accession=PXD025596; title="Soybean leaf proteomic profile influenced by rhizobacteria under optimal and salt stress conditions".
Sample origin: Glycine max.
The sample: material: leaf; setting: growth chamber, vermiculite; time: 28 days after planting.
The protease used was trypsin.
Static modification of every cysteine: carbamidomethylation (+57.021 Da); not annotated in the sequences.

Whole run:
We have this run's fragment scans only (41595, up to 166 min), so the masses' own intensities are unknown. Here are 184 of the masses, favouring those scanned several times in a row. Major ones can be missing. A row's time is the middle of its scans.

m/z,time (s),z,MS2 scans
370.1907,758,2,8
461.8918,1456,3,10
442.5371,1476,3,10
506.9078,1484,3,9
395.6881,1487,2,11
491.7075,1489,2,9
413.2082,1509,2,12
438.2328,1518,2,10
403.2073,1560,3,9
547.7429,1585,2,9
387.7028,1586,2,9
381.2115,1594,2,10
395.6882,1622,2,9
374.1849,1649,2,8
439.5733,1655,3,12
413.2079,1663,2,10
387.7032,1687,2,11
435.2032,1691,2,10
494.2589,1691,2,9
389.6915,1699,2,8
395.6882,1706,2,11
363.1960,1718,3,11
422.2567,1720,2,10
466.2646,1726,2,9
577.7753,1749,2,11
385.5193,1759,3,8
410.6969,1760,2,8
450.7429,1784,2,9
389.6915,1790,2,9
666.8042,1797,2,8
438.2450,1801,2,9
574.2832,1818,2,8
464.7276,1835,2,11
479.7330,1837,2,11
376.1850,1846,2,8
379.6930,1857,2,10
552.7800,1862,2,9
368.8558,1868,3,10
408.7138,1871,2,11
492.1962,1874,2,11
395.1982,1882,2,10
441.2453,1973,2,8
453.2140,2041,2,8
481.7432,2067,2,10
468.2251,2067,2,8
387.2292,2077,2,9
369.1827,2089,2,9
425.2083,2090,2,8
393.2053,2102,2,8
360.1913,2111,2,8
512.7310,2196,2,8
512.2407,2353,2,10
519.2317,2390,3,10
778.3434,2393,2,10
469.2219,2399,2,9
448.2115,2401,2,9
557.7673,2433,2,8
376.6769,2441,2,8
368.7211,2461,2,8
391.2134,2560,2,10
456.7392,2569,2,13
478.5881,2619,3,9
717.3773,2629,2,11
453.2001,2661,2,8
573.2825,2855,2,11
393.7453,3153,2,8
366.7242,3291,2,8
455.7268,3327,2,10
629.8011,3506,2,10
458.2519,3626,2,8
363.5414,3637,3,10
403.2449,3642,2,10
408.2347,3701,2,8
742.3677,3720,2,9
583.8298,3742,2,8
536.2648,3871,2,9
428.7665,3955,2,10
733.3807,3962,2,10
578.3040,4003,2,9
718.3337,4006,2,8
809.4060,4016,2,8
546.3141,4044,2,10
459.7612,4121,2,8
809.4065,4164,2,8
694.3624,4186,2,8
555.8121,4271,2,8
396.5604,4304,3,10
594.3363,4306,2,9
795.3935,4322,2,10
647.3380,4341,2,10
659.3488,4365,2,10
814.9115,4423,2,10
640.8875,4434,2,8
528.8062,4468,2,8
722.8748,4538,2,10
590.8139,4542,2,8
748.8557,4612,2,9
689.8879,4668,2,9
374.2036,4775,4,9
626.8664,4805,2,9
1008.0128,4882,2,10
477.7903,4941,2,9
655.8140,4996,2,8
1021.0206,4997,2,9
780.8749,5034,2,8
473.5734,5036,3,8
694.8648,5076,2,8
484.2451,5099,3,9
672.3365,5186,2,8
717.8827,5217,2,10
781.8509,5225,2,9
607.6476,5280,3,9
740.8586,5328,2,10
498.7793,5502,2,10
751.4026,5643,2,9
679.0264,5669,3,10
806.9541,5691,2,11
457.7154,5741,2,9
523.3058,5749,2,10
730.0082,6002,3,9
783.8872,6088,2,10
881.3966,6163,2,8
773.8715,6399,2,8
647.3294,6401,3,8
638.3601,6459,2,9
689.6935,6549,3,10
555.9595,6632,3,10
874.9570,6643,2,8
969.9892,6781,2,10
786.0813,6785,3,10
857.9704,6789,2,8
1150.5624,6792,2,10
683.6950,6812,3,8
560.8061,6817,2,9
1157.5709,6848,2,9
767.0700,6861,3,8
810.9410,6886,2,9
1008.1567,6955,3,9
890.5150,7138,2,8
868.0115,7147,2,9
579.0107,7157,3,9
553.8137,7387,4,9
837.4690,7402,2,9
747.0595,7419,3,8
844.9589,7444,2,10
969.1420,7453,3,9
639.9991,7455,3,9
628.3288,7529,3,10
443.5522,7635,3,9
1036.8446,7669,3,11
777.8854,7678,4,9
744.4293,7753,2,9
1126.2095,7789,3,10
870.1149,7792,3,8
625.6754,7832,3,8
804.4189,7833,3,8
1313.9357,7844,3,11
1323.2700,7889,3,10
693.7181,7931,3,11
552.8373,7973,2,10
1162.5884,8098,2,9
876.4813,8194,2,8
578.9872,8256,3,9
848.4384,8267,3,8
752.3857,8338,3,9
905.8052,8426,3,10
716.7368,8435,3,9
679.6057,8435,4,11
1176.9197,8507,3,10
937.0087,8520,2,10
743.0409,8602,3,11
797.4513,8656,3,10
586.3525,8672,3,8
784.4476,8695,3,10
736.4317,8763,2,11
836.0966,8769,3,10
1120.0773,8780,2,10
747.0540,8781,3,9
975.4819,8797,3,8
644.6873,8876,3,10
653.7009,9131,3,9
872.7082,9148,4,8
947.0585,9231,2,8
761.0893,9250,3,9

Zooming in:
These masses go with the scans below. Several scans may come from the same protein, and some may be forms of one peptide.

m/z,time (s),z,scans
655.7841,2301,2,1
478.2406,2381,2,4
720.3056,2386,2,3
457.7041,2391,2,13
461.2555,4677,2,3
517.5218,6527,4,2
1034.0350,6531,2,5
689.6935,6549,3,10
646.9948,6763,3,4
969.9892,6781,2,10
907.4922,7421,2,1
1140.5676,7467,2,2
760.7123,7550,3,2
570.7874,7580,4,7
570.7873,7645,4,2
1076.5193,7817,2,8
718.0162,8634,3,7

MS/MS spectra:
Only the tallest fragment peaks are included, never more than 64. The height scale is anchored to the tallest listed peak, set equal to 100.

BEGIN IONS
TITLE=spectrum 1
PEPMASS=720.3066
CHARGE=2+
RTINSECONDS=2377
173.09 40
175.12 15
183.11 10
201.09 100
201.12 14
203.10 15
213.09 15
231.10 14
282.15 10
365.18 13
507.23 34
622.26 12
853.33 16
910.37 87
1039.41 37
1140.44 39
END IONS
Candidates, best first:
1. EAVTEGGSSDSNMR [0.99]
Peak annotations: 173.09 [a2] | 175.12 [y1] | 183.11 [internal-VT-H2O] | 201.09 [b2] | 201.12 [internal-VT] | 203.10 [internal-TE-CO] | 213.09 [internal-TE-H2O] | 231.10 [internal-TE] | 282.15 [b3-H2O] | 507.23 [y4] | 622.26 [y5] | 853.33 [y8] | 910.37 [y9] | 1039.41 [y10] | 1140.44 [y11]

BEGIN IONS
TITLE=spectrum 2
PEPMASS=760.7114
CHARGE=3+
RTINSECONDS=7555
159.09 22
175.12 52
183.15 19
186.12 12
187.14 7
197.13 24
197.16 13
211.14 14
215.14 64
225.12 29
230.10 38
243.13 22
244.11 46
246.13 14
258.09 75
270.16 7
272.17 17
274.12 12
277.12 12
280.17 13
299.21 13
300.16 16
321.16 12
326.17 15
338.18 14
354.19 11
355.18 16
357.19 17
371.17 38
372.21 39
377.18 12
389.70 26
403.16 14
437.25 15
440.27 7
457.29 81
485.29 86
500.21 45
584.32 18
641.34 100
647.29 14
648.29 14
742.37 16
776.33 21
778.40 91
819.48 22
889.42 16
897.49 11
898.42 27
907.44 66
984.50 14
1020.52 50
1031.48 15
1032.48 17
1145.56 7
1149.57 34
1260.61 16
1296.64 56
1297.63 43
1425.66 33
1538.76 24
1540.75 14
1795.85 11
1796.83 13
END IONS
Candidates, best first:
1. KGWIPCLEFELEHGFVYR [0.99]
Peak annotations: 159.09 [W immonium] | 175.12 [y1] | 183.15 [internal-IP-CO] | 186.12 [b2] | 211.14 [internal-IP] | 215.14 [internal-LE-CO] | 225.12 [internal-LE-H2O] | 230.10 [internal-PC-CO] | 243.13 [internal-LE] | 244.11 [internal-GW] | 246.13 [internal-CL-CO] | 258.09 [internal-PC] | 274.12 [internal-CL] | 277.12 [internal-EF] | 321.16 [y2-NH3] | 338.18 [y2] | 354.19 [b3-H2O] | 355.18 [b3-NH3] | 357.19 [internal-GWI] | 371.17 [internal-IPC] | 372.21 [b3] | 389.70 [y6^2+] | 403.16 [internal-CLE] | 437.25 [y3] | 457.29 [a4] | 485.29 [b4] | 500.21 [internal-PCLE] | 584.32 [y4] | 641.34 [y5] | 742.37 [b6] | 776.33 [internal-PCLEFE] | 778.40 [y6] | 889.42 [y7-H2O] | 898.42 [y14^2+] | 907.44 [y7] | 984.50 [b8] | 1020.52 [y8] | 1149.57 [y9] | 1260.61 [b10] | 1296.64 [y10] | 1425.66 [y11] | 1538.76 [y12] | 1795.85 [y14]

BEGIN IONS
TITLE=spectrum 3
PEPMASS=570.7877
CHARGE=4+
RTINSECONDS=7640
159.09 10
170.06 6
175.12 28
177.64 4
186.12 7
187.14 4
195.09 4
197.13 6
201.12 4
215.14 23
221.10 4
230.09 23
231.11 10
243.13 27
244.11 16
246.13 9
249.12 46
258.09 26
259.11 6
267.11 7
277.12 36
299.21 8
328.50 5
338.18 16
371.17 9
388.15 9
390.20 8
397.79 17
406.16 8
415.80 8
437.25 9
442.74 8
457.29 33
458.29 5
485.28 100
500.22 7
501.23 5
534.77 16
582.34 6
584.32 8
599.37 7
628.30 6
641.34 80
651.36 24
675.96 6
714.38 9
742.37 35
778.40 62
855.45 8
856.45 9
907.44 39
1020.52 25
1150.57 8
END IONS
The same neutral mass as scan 2, at another charge. Recurring here: that scan's y1, y2, y3, y4, y5, y6, y7 and y8.
Candidates, best first:
1. KGWIPCLEFELEHGFVYR [0.99]
Peak annotations: 159.09 [W immonium] | 175.12 [y1] | 186.12 [b2] | 195.09 [internal-HG] | 215.14 [internal-LE-CO] | 230.09 [internal-PC-CO] | 243.13 [internal-LE] | 244.11 [internal-GW] | 249.12 [internal-EF-CO] | 258.09 [internal-PC] | 259.11 [internal-EF-H2O] | 267.11 [internal-EH] | 277.12 [internal-EF] | 338.18 [y2] | 371.17 [internal-IPC] | 388.15 [internal-EFE-H2O] | 390.20 [internal-LEF] | 406.16 [internal-EFE] | 437.25 [y3] | 457.29 [a4] | 485.28 [b4] | 500.22 [internal-PCLE] | 582.34 [b5] | 584.32 [y4] | 641.34 [y5] | 714.38 [a6] | 742.37 [b6] | 778.40 [y6] | 855.45 [b7] | 856.45 [b7 13C] | 907.44 [y7] | 1020.52 [y8]

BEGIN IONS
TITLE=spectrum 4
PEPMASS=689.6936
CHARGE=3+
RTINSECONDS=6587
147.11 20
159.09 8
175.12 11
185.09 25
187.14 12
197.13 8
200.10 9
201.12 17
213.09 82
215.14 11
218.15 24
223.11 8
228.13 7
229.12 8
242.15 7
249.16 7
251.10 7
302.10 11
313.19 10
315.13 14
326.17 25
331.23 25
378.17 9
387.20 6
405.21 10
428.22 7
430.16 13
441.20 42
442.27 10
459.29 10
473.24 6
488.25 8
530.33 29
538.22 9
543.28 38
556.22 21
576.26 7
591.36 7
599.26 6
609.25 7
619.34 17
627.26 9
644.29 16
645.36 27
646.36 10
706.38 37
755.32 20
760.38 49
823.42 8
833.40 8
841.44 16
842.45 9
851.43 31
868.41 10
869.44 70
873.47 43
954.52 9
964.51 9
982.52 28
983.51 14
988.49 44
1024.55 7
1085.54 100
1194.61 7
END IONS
Candidates, best first:
1. KFETLSYLPDLDDAQLAK [0.99]
Peak annotations: 147.11 [y1] | 185.09 [internal-PD-CO] | 187.14 [internal-TL-CO] | 197.13 [internal-TL-H2O] | 200.10 [internal-AQ] | 201.12 [y2-NH3] | 213.09 [internal-PD] | 215.14 [internal-TL] | 218.15 [y2] | 223.11 [internal-SY-CO] | 229.12 [internal-DL] | 242.15 [internal-QL] | 251.10 [internal-SY] | 302.10 [internal-DDA] | 313.19 [internal-AQL] | 315.13 [internal-DAQ] | 326.17 [internal-LPD] | 331.23 [y3] | 378.17 [internal-FET] | 387.20 [b3-H2O] | 405.21 [b3] | 428.22 [internal-DAQL] | 430.16 [internal-DDAQ] | 441.20 [internal-PDLD] | 442.27 [y4-NH3] | 459.29 [y4] | 488.25 [b4-H2O] | 530.33 [y5] | 543.28 [y10^2+] | 556.22 [internal-PDLDD] | 619.34 [b5] | 627.26 [internal-PDLDDA] | 645.36 [y6] | 706.38 [b6] | 760.38 [y7] | 823.42 [y15-NH3^2+] | 851.43 [b7-H2O] | 869.44 [b7] | 873.47 [y8] | 964.51 [b8-H2O] | 982.52 [b8] | 988.49 [y9] | 1085.54 [y10] | 1194.61 [b10]

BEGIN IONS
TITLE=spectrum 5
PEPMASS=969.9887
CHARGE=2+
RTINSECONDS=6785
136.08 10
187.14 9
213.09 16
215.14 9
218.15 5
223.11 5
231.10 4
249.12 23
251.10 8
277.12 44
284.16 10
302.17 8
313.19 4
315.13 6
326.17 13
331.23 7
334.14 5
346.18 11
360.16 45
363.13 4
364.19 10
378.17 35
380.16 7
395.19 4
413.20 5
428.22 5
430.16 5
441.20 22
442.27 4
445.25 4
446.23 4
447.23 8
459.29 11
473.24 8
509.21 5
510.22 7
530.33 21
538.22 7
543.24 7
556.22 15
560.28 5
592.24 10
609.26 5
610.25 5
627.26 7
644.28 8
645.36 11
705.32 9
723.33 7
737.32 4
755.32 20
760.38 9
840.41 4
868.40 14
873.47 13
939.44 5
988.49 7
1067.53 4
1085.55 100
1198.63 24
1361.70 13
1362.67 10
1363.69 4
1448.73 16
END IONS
Relative to scan 4, this peptide measures about 128.10 Da lighter. The peaks in common include that scan's y3, y4, y5, y6, y7, y8, y9 and y10. Shifted by that mass: that scan's b3 to 277.12 (b2 here).
Candidates, best first:
1. FETLSYLPDLDDAQLAK [0.99]
Peak annotations: 136.08 [Y immonium] | 187.14 [internal-TL-CO] | 213.09 [internal-PD] | 215.14 [internal-TL] | 218.15 [y2] | 223.11 [internal-SY-CO] | 231.10 [internal-ET] | 249.12 [a2] | 251.10 [internal-SY] | 277.12 [b2] | 284.16 [internal-TLS-H2O] | 302.17 [internal-TLS] | 313.19 [internal-AQL] | 315.13 [internal-DAQ] | 326.17 [internal-LPD] | 331.23 [y3] | 346.18 [internal-LSY-H2O] | 360.16 [b3-H2O] | 364.19 [internal-LSY] | 378.17 [b3] | 430.16 [internal-DDAQ] | 441.20 [internal-PDLD] | 442.27 [y4-NH3] | 459.29 [y4] | 473.24 [b4-H2O] | 530.33 [y5] | 556.22 [internal-PDLDD] | 560.28 [b5-H2O] | 627.26 [internal-PDLDDA] | 645.36 [y6] | 723.33 [b6-H2O] | 760.38 [y7] | 873.47 [y8] | 988.49 [y9] | 1067.53 [y10-H2O] | 1085.55 [y10] | 1198.63 [y11] | 1361.70 [y12] | 1448.73 [y13]

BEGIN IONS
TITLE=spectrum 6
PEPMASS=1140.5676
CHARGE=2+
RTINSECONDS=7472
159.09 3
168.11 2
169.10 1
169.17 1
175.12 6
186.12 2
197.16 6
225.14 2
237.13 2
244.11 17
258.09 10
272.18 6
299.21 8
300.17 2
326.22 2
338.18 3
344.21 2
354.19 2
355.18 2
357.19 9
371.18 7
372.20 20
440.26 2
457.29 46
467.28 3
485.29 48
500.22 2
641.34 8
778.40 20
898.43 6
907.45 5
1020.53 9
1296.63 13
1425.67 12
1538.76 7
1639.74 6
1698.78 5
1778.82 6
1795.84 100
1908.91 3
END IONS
The same neutral mass as scan 3, at another charge, but 3 min earlier. Recurring here: scan 3's b2, b4, y1, y2, y5, y6, y7 and y8.
Candidates, best first:
1. KGWIPCLEFELEHGFVYR [0.99]
Peak annotations: 159.09 [W immonium] | 168.11 [b2-H2O] | 169.10 [b2-NH3] | 175.12 [y1] | 186.12 [b2] | 244.11 [internal-GW] | 258.09 [internal-PC] | 272.18 [internal-WI-CO] | 300.17 [internal-WI] | 338.18 [y2] | 344.21 [a3] | 354.19 [b3-H2O] | 355.18 [b3-NH3] | 357.19 [internal-GWI] | 371.18 [internal-IPC] | 372.20 [b3] | 457.29 [a4] | 467.28 [b4-H2O] | 485.29 [b4] | 500.22 [internal-PCLE] | 641.34 [y5] | 778.40 [y6] | 898.43 [y14^2+] | 907.45 [y7] | 1020.53 [y8] | 1296.63 [y10] | 1425.67 [y11] | 1538.76 [y12] | 1698.78 [y13] | 1778.82 [y14-NH3] | 1795.84 [y14] | 1908.91 [y15]

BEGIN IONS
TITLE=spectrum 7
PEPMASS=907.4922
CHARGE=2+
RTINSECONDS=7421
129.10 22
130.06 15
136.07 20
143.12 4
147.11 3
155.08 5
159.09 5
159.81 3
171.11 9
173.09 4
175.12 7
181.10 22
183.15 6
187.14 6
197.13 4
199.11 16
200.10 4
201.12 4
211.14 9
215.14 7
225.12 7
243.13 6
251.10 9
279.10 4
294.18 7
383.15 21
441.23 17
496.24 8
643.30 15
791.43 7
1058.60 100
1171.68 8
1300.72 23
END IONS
Candidates, best first:
1. SDPTIELPGLPFSLTAR [0.90]
Peak annotations: 143.12 [internal-GL-CO] | 155.08 [internal-PG] | 171.11 [internal-GL] | 173.09 [internal-TA] | 175.12 [y1] | 181.10 [internal-PT-H2O] | 183.15 [internal-LP-CO] | 187.14 [internal-TI-CO] | 197.13 [internal-TI-H2O] | 199.11 [internal-PT] | 201.12 [internal-SL] | 211.14 [internal-LP] | 215.14 [internal-TI] | 225.12 [internal-IE-H2O] | 243.13 [internal-IE] | 383.15 [b4-H2O] | 441.23 [internal-PTIE] | 496.24 [b5-H2O] | 643.30 [b6] | 791.43 [y7] | 1058.60 [y10] | 1171.68 [y11] | 1300.72 [y12]

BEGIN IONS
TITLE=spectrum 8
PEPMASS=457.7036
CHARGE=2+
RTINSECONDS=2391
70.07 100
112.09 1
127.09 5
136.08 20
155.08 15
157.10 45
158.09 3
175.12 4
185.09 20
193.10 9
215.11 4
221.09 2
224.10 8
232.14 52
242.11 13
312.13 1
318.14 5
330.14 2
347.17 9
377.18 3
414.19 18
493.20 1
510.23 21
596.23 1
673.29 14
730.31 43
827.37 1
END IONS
Candidates, best first:
1. SPGYYDGR [0.99]
Peak annotations: 70.07 [P immonium] | 112.09 [R-NH3 immonium] | 127.09 [internal-PG-CO] | 136.08 [Y immonium] | 155.08 [internal-PG] | 157.10 [a2] | 158.09 [y1-NH3] | 175.12 [y1] | 185.09 [b2] | 193.10 [internal-GY-CO] | 215.11 [y2-NH3] | 221.09 [internal-GY] | 224.10 [b3-H2O] | 232.14 [y2] | 242.11 [b3] | 318.14 [internal-PGY] | 330.14 [y3-NH3] | 347.17 [y3] | 414.19 [y7^2+] | 493.20 [y4-NH3] | 510.23 [y4] | 596.23 [internal-PGYYD] | 673.29 [y5] | 730.31 [y6] | 827.37 [y7]

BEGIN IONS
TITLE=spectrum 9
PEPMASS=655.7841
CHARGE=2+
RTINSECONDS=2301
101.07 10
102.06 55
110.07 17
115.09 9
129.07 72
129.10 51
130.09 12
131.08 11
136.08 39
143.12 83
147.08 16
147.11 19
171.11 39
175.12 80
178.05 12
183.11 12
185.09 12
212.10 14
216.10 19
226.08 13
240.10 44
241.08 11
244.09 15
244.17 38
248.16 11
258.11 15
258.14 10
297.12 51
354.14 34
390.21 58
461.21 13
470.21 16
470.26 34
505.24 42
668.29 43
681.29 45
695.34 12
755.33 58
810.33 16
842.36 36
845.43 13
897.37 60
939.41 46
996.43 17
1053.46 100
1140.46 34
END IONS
Candidates, best first:
1. EQGGPSSYDASGR [0.99]
Peak annotations: 101.07 [Q immonium] | 102.06 [a1] | 136.08 [Y immonium] | 175.12 [y1] | 185.09 [internal-PS] | 212.10 [internal-GGP] | 216.10 [internal-ASG] | 240.10 [b2-H2O] | 241.08 [b2-NH3] | 258.11 [b2] | 297.12 [b3-H2O] | 354.14 [b4-H2O] | 390.21 [y4] | 461.21 [y9-H2O^2+] | 470.21 [y9^2+] | 505.24 [y5] | 668.29 [y6] | 755.33 [y7] | 842.36 [y8] | 939.41 [y9] | 996.43 [y10] | 1053.46 [y11]

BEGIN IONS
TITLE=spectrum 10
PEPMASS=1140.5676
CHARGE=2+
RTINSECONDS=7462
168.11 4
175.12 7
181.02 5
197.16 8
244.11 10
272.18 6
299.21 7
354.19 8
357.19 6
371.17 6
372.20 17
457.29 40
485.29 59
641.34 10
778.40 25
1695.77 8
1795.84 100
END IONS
Same precursor as scan 6 and at about the same time. Recurring here: that scan's b3, b4, y1, y5, y6 and y14.
Candidates, best first:
1. KGWIPCLEFELEHGFVYR [0.90]
Peak annotations: 168.11 [b2-H2O] | 175.12 [y1] | 244.11 [internal-GW] | 354.19 [b3-H2O] | 357.19 [internal-GWI] | 371.17 [internal-IPC] | 372.20 [b3] | 457.29 [a4] | 485.29 [b4] | 641.34 [y5] | 778.40 [y6] | 1795.84 [y14]

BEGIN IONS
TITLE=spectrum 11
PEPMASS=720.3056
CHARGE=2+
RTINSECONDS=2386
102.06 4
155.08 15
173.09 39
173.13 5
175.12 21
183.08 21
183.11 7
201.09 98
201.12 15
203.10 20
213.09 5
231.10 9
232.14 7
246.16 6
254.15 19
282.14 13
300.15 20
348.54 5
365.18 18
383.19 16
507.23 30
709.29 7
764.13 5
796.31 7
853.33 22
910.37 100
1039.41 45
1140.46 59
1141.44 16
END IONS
The same precursor as scan 1 and at about the same time. The peaks in common include scan 1's b2, y1, y4, y8, y9, y10 and y11.
Candidates, best first:
1. EAVTEGGSSDSNMR [0.99]
Peak annotations: 102.06 [a1] | 173.09 [a2] | 173.13 [internal-VT-CO] | 175.12 [y1] | 183.08 [b2-H2O] | 183.11 [internal-VT-H2O] | 201.09 [b2] | 201.12 [internal-VT] | 203.10 [internal-TE-CO] | 213.09 [internal-TE-H2O] | 231.10 [internal-TE] | 282.14 [b3-H2O] | 300.15 [b3] | 383.19 [b4-H2O] | 507.23 [y4] | 709.29 [y6] | 796.31 [y7] | 853.33 [y8] | 910.37 [y9] | 1039.41 [y10] | 1140.46 [y11]

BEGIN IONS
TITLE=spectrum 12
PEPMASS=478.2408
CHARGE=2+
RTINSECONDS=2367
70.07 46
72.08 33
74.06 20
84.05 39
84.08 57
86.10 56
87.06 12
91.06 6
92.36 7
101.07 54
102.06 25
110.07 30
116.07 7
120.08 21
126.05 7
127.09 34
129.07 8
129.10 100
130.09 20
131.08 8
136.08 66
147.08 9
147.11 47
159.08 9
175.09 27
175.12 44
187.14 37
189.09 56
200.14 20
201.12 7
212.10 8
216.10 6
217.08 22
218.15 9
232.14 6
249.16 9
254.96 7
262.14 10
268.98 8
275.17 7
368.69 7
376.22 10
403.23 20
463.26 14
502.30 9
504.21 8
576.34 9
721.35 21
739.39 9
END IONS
Candidates, best first:
1. SEYISTQK [0.99]
Peak annotations: 74.06 [T immonium] | 84.05 [E-H2O immonium] | 84.08 [K-NH3 immonium] | 86.10 [L/I immonium] | 101.07 [Q immonium] | 102.06 [E immonium] | 129.10 [y1-H2O] | 130.09 [y1-NH3] | 136.08 [Y immonium] | 147.11 [y1] | 189.09 [a2] | 217.08 [b2] | 275.17 [y2] | 376.22 [y3] | 463.26 [y4] | 576.34 [y5] | 739.39 [y6]

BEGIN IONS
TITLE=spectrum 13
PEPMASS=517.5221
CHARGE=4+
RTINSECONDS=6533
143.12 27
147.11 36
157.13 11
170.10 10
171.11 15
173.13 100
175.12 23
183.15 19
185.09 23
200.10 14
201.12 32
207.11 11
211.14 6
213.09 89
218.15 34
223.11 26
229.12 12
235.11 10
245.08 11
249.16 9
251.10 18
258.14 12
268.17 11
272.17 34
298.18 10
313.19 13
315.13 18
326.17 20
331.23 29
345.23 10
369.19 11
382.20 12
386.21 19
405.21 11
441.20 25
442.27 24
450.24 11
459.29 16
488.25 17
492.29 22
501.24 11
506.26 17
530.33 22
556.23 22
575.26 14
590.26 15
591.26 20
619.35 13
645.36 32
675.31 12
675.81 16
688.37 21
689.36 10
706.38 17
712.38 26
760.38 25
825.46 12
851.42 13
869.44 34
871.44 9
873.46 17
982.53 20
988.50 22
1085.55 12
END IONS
The same neutral mass as scan 4, at another charge. Shared peaks include that scan's y3, y4, y5, y6, y7, y8, y9 and y10.
Candidates, best first:
1. KFETLSYLPDLDDAQLAK [0.99]
Peak annotations: 147.11 [y1] | 201.12 [y2-NH3] | 218.15 [y2] | 313.19 [internal-AQL] | 315.13 [internal-DAQ] | 326.17 [internal-LPD] | 331.23 [y3] | 405.21 [b3] | 441.20 [internal-PDLD] | 442.27 [y4-NH3] | 459.29 [y4] | 488.25 [b4-H2O] | 506.26 [b4] | 530.33 [y5] | 619.35 [b5] | 645.36 [y6] | 688.37 [b6-H2O] | 706.38 [b6] | 760.38 [y7] | 851.42 [b7-H2O] | 869.44 [b7] | 873.46 [y8] | 982.53 [b8] | 988.50 [y9] | 1085.55 [y10]

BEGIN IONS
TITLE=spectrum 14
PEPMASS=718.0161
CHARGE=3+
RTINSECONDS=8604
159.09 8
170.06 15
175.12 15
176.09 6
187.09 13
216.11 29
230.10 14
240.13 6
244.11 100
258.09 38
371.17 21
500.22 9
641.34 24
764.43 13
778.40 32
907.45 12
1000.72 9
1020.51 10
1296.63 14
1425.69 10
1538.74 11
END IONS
Compared with scan 2, the neutral mass is about 128.09 Da lighter. The peaks in common include that scan's y1, y5, y6, y7, y8, y10, y11 and y12.
Candidates, best first:
1. GWIPCLEFELEHGFVYR [0.99]
Peak annotations: 159.09 [W immonium] | 175.12 [y1] | 216.11 [a2] | 230.10 [internal-PC-CO] | 244.11 [b2] | 258.09 [internal-PC] | 371.17 [internal-IPC] | 500.22 [internal-PCLE] | 641.34 [y5] | 778.40 [y6] | 907.45 [y7] | 1020.51 [y8] | 1296.63 [y10] | 1425.69 [y11] | 1538.74 [y12]

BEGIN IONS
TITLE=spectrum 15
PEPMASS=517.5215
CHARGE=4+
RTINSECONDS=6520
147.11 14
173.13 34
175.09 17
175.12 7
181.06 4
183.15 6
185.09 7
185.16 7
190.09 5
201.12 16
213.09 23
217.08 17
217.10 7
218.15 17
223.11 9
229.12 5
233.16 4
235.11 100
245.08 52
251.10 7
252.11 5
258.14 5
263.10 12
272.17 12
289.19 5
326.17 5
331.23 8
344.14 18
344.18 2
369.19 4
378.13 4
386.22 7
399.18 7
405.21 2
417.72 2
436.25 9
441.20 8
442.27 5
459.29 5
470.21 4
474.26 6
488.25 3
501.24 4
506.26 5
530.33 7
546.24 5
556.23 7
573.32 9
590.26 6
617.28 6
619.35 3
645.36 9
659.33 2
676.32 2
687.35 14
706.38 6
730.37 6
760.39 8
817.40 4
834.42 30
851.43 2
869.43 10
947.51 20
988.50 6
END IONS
The same neutral mass as scan 4, in a different charge state. Recurring here: scan 4's y1, y2, y3, y4, y5, y6, y7 and y9.
Candidates, best first:
1. KFETLSYLPDLDDAQLAK [0.99]
Peak annotations: 147.11 [y1] | 201.12 [y2-NH3] | 218.15 [y2] | 331.23 [y3] | 405.21 [b3] | 442.27 [y4-NH3] | 459.29 [y4] | 488.25 [b4-H2O] | 506.26 [b4] | 530.33 [y5] | 619.35 [b5] | 645.36 [y6] | 706.38 [b6] | 760.39 [y7] | 851.43 [b7-H2O] | 869.43 [b7] | 988.50 [y9]
Probably mixed in: DFDEVLFNHFAAK, charge 3, m/z 518.25; its peaks: 263.10 [b2] | 289.19 [y3] | 378.13 [b3] | 573.32 [y5] | 687.35 [y6] | 834.42 [y7] | 947.51 [y8]

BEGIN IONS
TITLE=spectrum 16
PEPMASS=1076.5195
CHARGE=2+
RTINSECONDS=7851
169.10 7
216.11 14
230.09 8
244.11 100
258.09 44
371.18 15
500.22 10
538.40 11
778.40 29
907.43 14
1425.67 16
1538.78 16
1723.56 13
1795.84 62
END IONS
Same neutral mass as scan 14, in a different charge state, but 13 min earlier. Shared peaks include scan 14's b2, y6 and y11.
Candidates, best first:
1. GWIPCLEFELEHGFVYR [0.90]
Peak annotations: 216.11 [a2] | 230.09 [internal-PC-CO] | 244.11 [b2] | 258.09 [internal-PC] | 371.18 [internal-IPC] | 500.22 [internal-PCLE] | 778.40 [y6] | 1425.67 [y11] | 1795.84 [y14]

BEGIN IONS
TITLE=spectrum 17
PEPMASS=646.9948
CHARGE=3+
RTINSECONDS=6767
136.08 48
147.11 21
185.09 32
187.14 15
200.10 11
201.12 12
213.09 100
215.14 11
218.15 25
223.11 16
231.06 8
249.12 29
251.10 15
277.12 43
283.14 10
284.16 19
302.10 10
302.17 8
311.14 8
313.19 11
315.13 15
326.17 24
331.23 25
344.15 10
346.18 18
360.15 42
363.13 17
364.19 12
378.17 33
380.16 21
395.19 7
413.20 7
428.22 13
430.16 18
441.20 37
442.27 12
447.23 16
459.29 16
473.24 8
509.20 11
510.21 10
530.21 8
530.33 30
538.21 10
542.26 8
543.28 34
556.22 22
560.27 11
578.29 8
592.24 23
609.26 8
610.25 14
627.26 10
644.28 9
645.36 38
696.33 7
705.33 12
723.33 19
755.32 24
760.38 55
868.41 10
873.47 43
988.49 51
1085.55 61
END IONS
Same neutral mass as scan 5, at another charge and at about the same time. Recurring here: that scan's y3, y4, y5, y6, y7, y8, y9 and y10.
Candidates, best first:
1. FETLSYLPDLDDAQLAK [0.99]
Peak annotations: 136.08 [Y immonium] | 147.11 [y1] | 185.09 [internal-PD-CO] | 187.14 [internal-TL-CO] | 200.10 [internal-AQ] | 201.12 [y2-NH3] | 213.09 [internal-PD] | 215.14 [internal-TL] | 218.15 [y2] | 223.11 [internal-SY-CO] | 231.06 [internal-DD] | 249.12 [a2] | 251.10 [internal-SY] | 277.12 [b2] | 284.16 [internal-TLS-H2O] | 302.10 [internal-DDA] | 302.17 [internal-TLS] | 313.19 [internal-AQL] | 315.13 [internal-DAQ] | 326.17 [internal-LPD] | 331.23 [y3] | 344.15 [internal-DLD] | 346.18 [internal-LSY-H2O] | 360.15 [b3-H2O] | 364.19 [internal-LSY] | 378.17 [b3] | 428.22 [internal-DAQL] | 430.16 [internal-DDAQ] | 441.20 [internal-PDLD] | 442.27 [y4-NH3] | 459.29 [y4] | 473.24 [b4-H2O] | 530.33 [y5] | 556.22 [internal-PDLDD] | 560.27 [b5-H2O] | 578.29 [b5] | 627.26 [internal-PDLDDA] | 645.36 [y6] | 723.33 [b6-H2O] | 760.38 [y7] | 873.47 [y8] | 988.49 [y9] | 1085.55 [y10]

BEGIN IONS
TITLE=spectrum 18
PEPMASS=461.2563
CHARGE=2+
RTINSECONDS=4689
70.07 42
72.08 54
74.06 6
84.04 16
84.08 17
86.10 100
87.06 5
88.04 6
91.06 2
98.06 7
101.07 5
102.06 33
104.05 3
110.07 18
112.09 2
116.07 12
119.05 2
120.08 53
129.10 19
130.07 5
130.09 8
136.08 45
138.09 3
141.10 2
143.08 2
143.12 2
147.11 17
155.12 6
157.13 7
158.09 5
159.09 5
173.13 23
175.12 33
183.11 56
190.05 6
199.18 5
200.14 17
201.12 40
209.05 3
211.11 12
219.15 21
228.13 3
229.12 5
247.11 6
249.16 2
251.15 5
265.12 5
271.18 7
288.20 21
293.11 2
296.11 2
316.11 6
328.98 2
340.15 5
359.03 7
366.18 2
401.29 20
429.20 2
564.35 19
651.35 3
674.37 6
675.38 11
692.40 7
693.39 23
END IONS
Candidates, best first:
1. EVEYLLR [0.99]
Peak annotations: 72.08 [V immonium] | 84.04 [E-H2O immonium] | 86.10 [L/I immonium] | 102.06 [a1] | 112.09 [R-NH3 immonium] | 136.08 [Y immonium] | 158.09 [y1-NH3] | 175.12 [y1] | 201.12 [a2] | 211.11 [b2-H2O] | 229.12 [b2] | 265.12 [internal-EY-CO] | 271.18 [y2-NH3] | 288.20 [y2] | 293.11 [internal-EY] | 340.15 [b3-H2O] | 401.29 [y3] | 564.35 [y4] | 675.38 [y5-H2O] | 693.39 [y5]

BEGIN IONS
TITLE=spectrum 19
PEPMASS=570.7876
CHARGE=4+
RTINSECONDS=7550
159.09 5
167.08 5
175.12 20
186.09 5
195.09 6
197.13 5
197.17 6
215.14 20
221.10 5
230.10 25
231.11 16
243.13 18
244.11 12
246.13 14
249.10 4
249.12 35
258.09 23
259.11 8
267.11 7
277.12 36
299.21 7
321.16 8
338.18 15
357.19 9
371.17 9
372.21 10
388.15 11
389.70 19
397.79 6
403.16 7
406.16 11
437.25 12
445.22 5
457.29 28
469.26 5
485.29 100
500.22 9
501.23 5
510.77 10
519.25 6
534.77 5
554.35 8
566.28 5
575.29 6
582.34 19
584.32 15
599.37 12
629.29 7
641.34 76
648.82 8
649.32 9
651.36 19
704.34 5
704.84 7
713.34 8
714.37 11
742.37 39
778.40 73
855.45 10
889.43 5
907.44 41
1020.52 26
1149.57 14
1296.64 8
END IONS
The same precursor as scan 3. The peaks in common include scan 3's y1, y2, y3, y4, y5, y6, y7 and y8.
Candidates, best first:
1. KGWIPCLEFELEHGFVYR [0.99]
Peak annotations: 159.09 [W immonium] | 175.12 [y1] | 195.09 [internal-HG] | 215.14 [internal-LE-CO] | 230.10 [internal-PC-CO] | 243.13 [internal-LE] | 244.11 [internal-GW] | 249.10 [internal-EH-H2O] | 249.12 [internal-EF-CO] | 258.09 [internal-PC] | 267.11 [internal-EH] | 277.12 [internal-EF] | 321.16 [y2-NH3] | 338.18 [y2] | 357.19 [internal-GWI] | 371.17 [internal-IPC] | 388.15 [internal-EFE-H2O] | 389.70 [y6^2+] | 403.16 [internal-CLE] | 406.16 [internal-EFE] | 437.25 [y3] | 445.22 [y7-H2O^2+] | 457.29 [a4] | 485.29 [b4] | 500.22 [internal-PCLE] | 510.77 [y8^2+] | 519.25 [internal-LEFE] | 554.35 [a5] | 566.28 [b9^2+] | 575.29 [y9^2+] | 582.34 [b5] | 584.32 [y4] | 641.34 [y5] | 648.82 [y10^2+] | 649.32 [y10^2+ 13C] | 704.34 [y11-H2O^2+] | 704.84 [y11-H2O^2+ 13C] | 713.34 [y11^2+] | 742.37 [b6] | 778.40 [y6] | 855.45 [b7] | 889.43 [y7-H2O] | 907.44 [y7] | 1020.52 [y8] | 1149.57 [y9] | 1296.64 [y10]

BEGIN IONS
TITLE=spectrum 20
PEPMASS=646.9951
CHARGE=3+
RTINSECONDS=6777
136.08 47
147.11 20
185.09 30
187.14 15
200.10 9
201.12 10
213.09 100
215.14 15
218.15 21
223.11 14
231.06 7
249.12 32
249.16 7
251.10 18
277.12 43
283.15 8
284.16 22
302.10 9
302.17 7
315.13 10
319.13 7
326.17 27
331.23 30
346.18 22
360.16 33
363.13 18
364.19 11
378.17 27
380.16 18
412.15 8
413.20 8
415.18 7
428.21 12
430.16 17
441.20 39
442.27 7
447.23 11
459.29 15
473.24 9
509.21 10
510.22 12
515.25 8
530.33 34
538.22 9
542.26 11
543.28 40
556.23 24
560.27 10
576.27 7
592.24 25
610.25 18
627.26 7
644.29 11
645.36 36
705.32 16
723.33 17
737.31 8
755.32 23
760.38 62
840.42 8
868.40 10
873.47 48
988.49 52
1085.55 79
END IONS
Same neutral mass as scan 5, in a different charge state and at about the same time. Shared peaks include that scan's y3, y4, y5, y6, y7, y8, y9 and y10.
Candidates, best first:
1. FETLSYLPDLDDAQLAK [0.99]
Peak annotations: 136.08 [Y immonium] | 147.11 [y1] | 185.09 [internal-PD-CO] | 187.14 [internal-TL-CO] | 200.10 [internal-AQ] | 201.12 [y2-NH3] | 213.09 [internal-PD] | 215.14 [internal-TL] | 218.15 [y2] | 223.11 [internal-SY-CO] | 231.06 [internal-DD] | 249.12 [a2] | 251.10 [internal-SY] | 277.12 [b2] | 284.16 [internal-TLS-H2O] | 302.10 [internal-DDA] | 302.17 [internal-TLS] | 315.13 [internal-DAQ] | 326.17 [internal-LPD] | 331.23 [y3] | 346.18 [internal-LSY-H2O] | 360.16 [b3-H2O] | 364.19 [internal-LSY] | 378.17 [b3] | 415.18 [internal-LDDA] | 428.21 [internal-DAQL] | 430.16 [internal-DDAQ] | 441.20 [internal-PDLD] | 442.27 [y4-NH3] | 459.29 [y4] | 473.24 [b4-H2O] | 530.33 [y5] | 543.28 [y10^2+] | 556.23 [internal-PDLDD] | 560.27 [b5-H2O] | 627.26 [internal-PDLDDA] | 645.36 [y6] | 723.33 [b6-H2O] | 760.38 [y7] | 873.47 [y8] | 988.49 [y9] | 1085.55 [y10]

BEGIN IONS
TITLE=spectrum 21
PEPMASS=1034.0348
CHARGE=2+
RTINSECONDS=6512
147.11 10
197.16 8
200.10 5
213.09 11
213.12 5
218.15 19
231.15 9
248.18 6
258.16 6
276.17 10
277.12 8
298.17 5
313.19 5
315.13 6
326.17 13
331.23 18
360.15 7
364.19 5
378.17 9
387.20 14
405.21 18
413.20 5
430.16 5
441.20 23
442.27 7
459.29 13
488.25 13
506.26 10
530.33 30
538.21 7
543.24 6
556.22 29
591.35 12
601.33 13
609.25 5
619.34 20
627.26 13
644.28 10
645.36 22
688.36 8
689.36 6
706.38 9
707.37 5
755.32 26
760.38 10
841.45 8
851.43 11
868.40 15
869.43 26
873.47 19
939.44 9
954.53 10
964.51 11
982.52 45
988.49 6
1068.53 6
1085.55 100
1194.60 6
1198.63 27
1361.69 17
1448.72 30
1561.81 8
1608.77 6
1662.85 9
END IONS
Same neutral mass as scan 15, at another charge and at about the same time. Recurring here: scan 15's y1, y2, y3, y4, y5, y6, y7 and y9.
Candidates, best first:
1. KFETLSYLPDLDDAQLAK [0.99]
Peak annotations: 147.11 [y1] | 200.10 [internal-AQ] | 213.09 [internal-PD] | 218.15 [y2] | 248.18 [a2] | 258.16 [b2-H2O] | 276.17 [b2] | 277.12 [internal-FE] | 313.19 [internal-AQL] | 315.13 [internal-DAQ] | 326.17 [internal-LPD] | 331.23 [y3] | 360.15 [internal-FET-H2O] | 364.19 [internal-LSY] | 378.17 [internal-FET] | 387.20 [b3-H2O] | 405.21 [b3] | 430.16 [internal-DDAQ] | 441.20 [internal-PDLD] | 442.27 [y4-NH3] | 459.29 [y4] | 488.25 [b4-H2O] | 506.26 [b4] | 530.33 [y5] | 556.22 [internal-PDLDD] | 591.35 [a5] | 601.33 [b5-H2O] | 619.34 [b5] | 627.26 [internal-PDLDDA] | 645.36 [y6] | 688.36 [b6-H2O] | 706.38 [b6] | 760.38 [y7] | 841.45 [a7] | 851.43 [b7-H2O] | 869.43 [b7] | 873.47 [y8] | 954.53 [a8] | 964.51 [b8-H2O] | 982.52 [b8] | 988.49 [y9] | 1085.55 [y10] | 1194.60 [b10] | 1198.63 [y11] | 1361.69 [y12] | 1448.72 [y13] | 1561.81 [y14] | 1608.77 [b14] | 1662.85 [y15]

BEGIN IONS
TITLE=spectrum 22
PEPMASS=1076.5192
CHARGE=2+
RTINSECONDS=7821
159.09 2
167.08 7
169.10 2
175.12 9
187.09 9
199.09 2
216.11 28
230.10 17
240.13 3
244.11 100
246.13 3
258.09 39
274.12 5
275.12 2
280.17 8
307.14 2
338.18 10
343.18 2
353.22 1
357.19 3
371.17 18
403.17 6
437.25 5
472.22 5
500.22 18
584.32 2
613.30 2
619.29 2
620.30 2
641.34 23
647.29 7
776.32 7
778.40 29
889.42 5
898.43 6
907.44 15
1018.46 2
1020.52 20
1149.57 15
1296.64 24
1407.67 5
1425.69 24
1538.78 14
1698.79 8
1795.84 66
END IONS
Same precursor as scan 16. Shared peaks include that scan's b2, y6, y11 and y14.
Candidates, best first:
1. GWIPCLEFELEHGFVYR [0.99]
Peak annotations: 159.09 [W immonium] | 175.12 [y1] | 216.11 [a2] | 230.10 [internal-PC-CO] | 244.11 [b2] | 246.13 [internal-CL-CO] | 258.09 [internal-PC] | 274.12 [internal-CL] | 338.18 [y2] | 357.19 [b3] | 371.17 [internal-IPC] | 403.17 [internal-CLE] | 437.25 [y3] | 500.22 [internal-PCLE] | 584.32 [y4] | 641.34 [y5] | 647.29 [internal-PCLEF] | 776.32 [internal-PCLEFE] | 778.40 [y6] | 889.42 [y7-H2O] | 898.43 [y14^2+] | 907.44 [y7] | 1020.52 [y8] | 1149.57 [y9] | 1296.64 [y10] | 1407.67 [y11-H2O] | 1425.69 [y11] | 1698.79 [y13] | 1795.84 [y14]

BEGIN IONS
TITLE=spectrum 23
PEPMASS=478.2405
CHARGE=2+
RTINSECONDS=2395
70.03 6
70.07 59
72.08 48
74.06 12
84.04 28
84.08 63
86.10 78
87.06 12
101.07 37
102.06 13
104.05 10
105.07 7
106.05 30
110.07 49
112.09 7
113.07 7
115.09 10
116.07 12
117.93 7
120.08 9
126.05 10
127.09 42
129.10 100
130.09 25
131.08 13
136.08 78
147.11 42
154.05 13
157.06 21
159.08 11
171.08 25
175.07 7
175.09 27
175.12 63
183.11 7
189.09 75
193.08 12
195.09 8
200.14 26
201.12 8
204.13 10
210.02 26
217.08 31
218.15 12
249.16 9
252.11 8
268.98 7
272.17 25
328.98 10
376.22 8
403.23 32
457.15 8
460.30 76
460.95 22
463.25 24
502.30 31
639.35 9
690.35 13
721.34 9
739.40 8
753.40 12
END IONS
The same precursor as scan 12 and at about the same time. The peaks in common include scan 12's b2, y1, y3, y4 and y6.
Candidates, best first:
1. SEYISTQK [0.95]
Peak annotations: 74.06 [T immonium] | 84.04 [E-H2O immonium] | 84.08 [K-NH3 immonium] | 86.10 [L/I immonium] | 101.07 [Q immonium] | 102.06 [E immonium] | 129.10 [y1-H2O] | 130.09 [y1-NH3] | 136.08 [Y immonium] | 147.11 [y1] | 189.09 [a2] | 217.08 [b2] | 376.22 [y3] | 463.25 [y4] | 739.40 [y6]

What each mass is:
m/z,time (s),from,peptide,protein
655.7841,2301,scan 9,EQGGPSSYDASGR,C2H2-type domain-containing protein (K7KJV0)
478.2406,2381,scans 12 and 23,SEYISTQK,C2H2-type domain-containing protein (K7KJV0)
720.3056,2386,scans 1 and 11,EAVTEGGSSDSNMR,Glycosyltransferase (I1MYB4)
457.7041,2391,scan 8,SPGYYDGR,a variant or close relative of RBCS1
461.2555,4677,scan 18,EVEYLLR,RBCS1 (or a close relative)
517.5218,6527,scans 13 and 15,KFETLSYLPDLDDAQLAK,RBCS1 (or a close relative)
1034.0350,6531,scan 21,KFETLSYLPDLDDAQLAK,RBCS1 (or a close relative)
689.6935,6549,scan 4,KFETLSYLPDLDDAQLAK,RBCS1 (or a close relative)
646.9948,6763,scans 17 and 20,FETLSYLPDLDDAQLAK,RBCS1 (or a close relative)
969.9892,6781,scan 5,FETLSYLPDLDDAQLAK,RBCS1 (or a close relative)
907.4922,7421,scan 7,SDPTIELPGLPFSLTAR,Glycosyltransferase (I1MYB4)
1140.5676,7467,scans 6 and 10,KGWIPCLEFELEHGFVYR,RBCS1 (or a close relative)
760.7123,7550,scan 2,KGWIPCLEFELEHGFVYR,RBCS1 (or a close relative)
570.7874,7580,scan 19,KGWIPCLEFELEHGFVYR,RBCS1 (or a close relative)
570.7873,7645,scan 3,KGWIPCLEFELEHGFVYR,RBCS1 (or a close relative)
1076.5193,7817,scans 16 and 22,GWIPCLEFELEHGFVYR,RBCS1 (or a close relative)
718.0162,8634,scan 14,GWIPCLEFELEHGFVYR,RBCS1 (or a close relative)

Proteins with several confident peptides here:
- Scans 1, 7 and 11: 2 peptides of Glycosyltransferase (LOC100800222, I1MYB4). These scans cover residues 157-173 and 437-450 of its 465 residues.
- Scans 2, 3, 4, 5, 6, 8, 10, 13, 14, 15, 16, 17, 18, 19, 20, 21 and 22: 6 peptides of Ribulose bisphosphate carboxylase small subunit, chloroplastic 1 (RBCS1, P00865) or of its close relatives.
- Scans 9, 12 and 23: 2 peptides of C2H2-type domain-containing protein (LOC100811300, K7KJV0). These scans cover residues 210-217 and 650-662 of its 711 residues.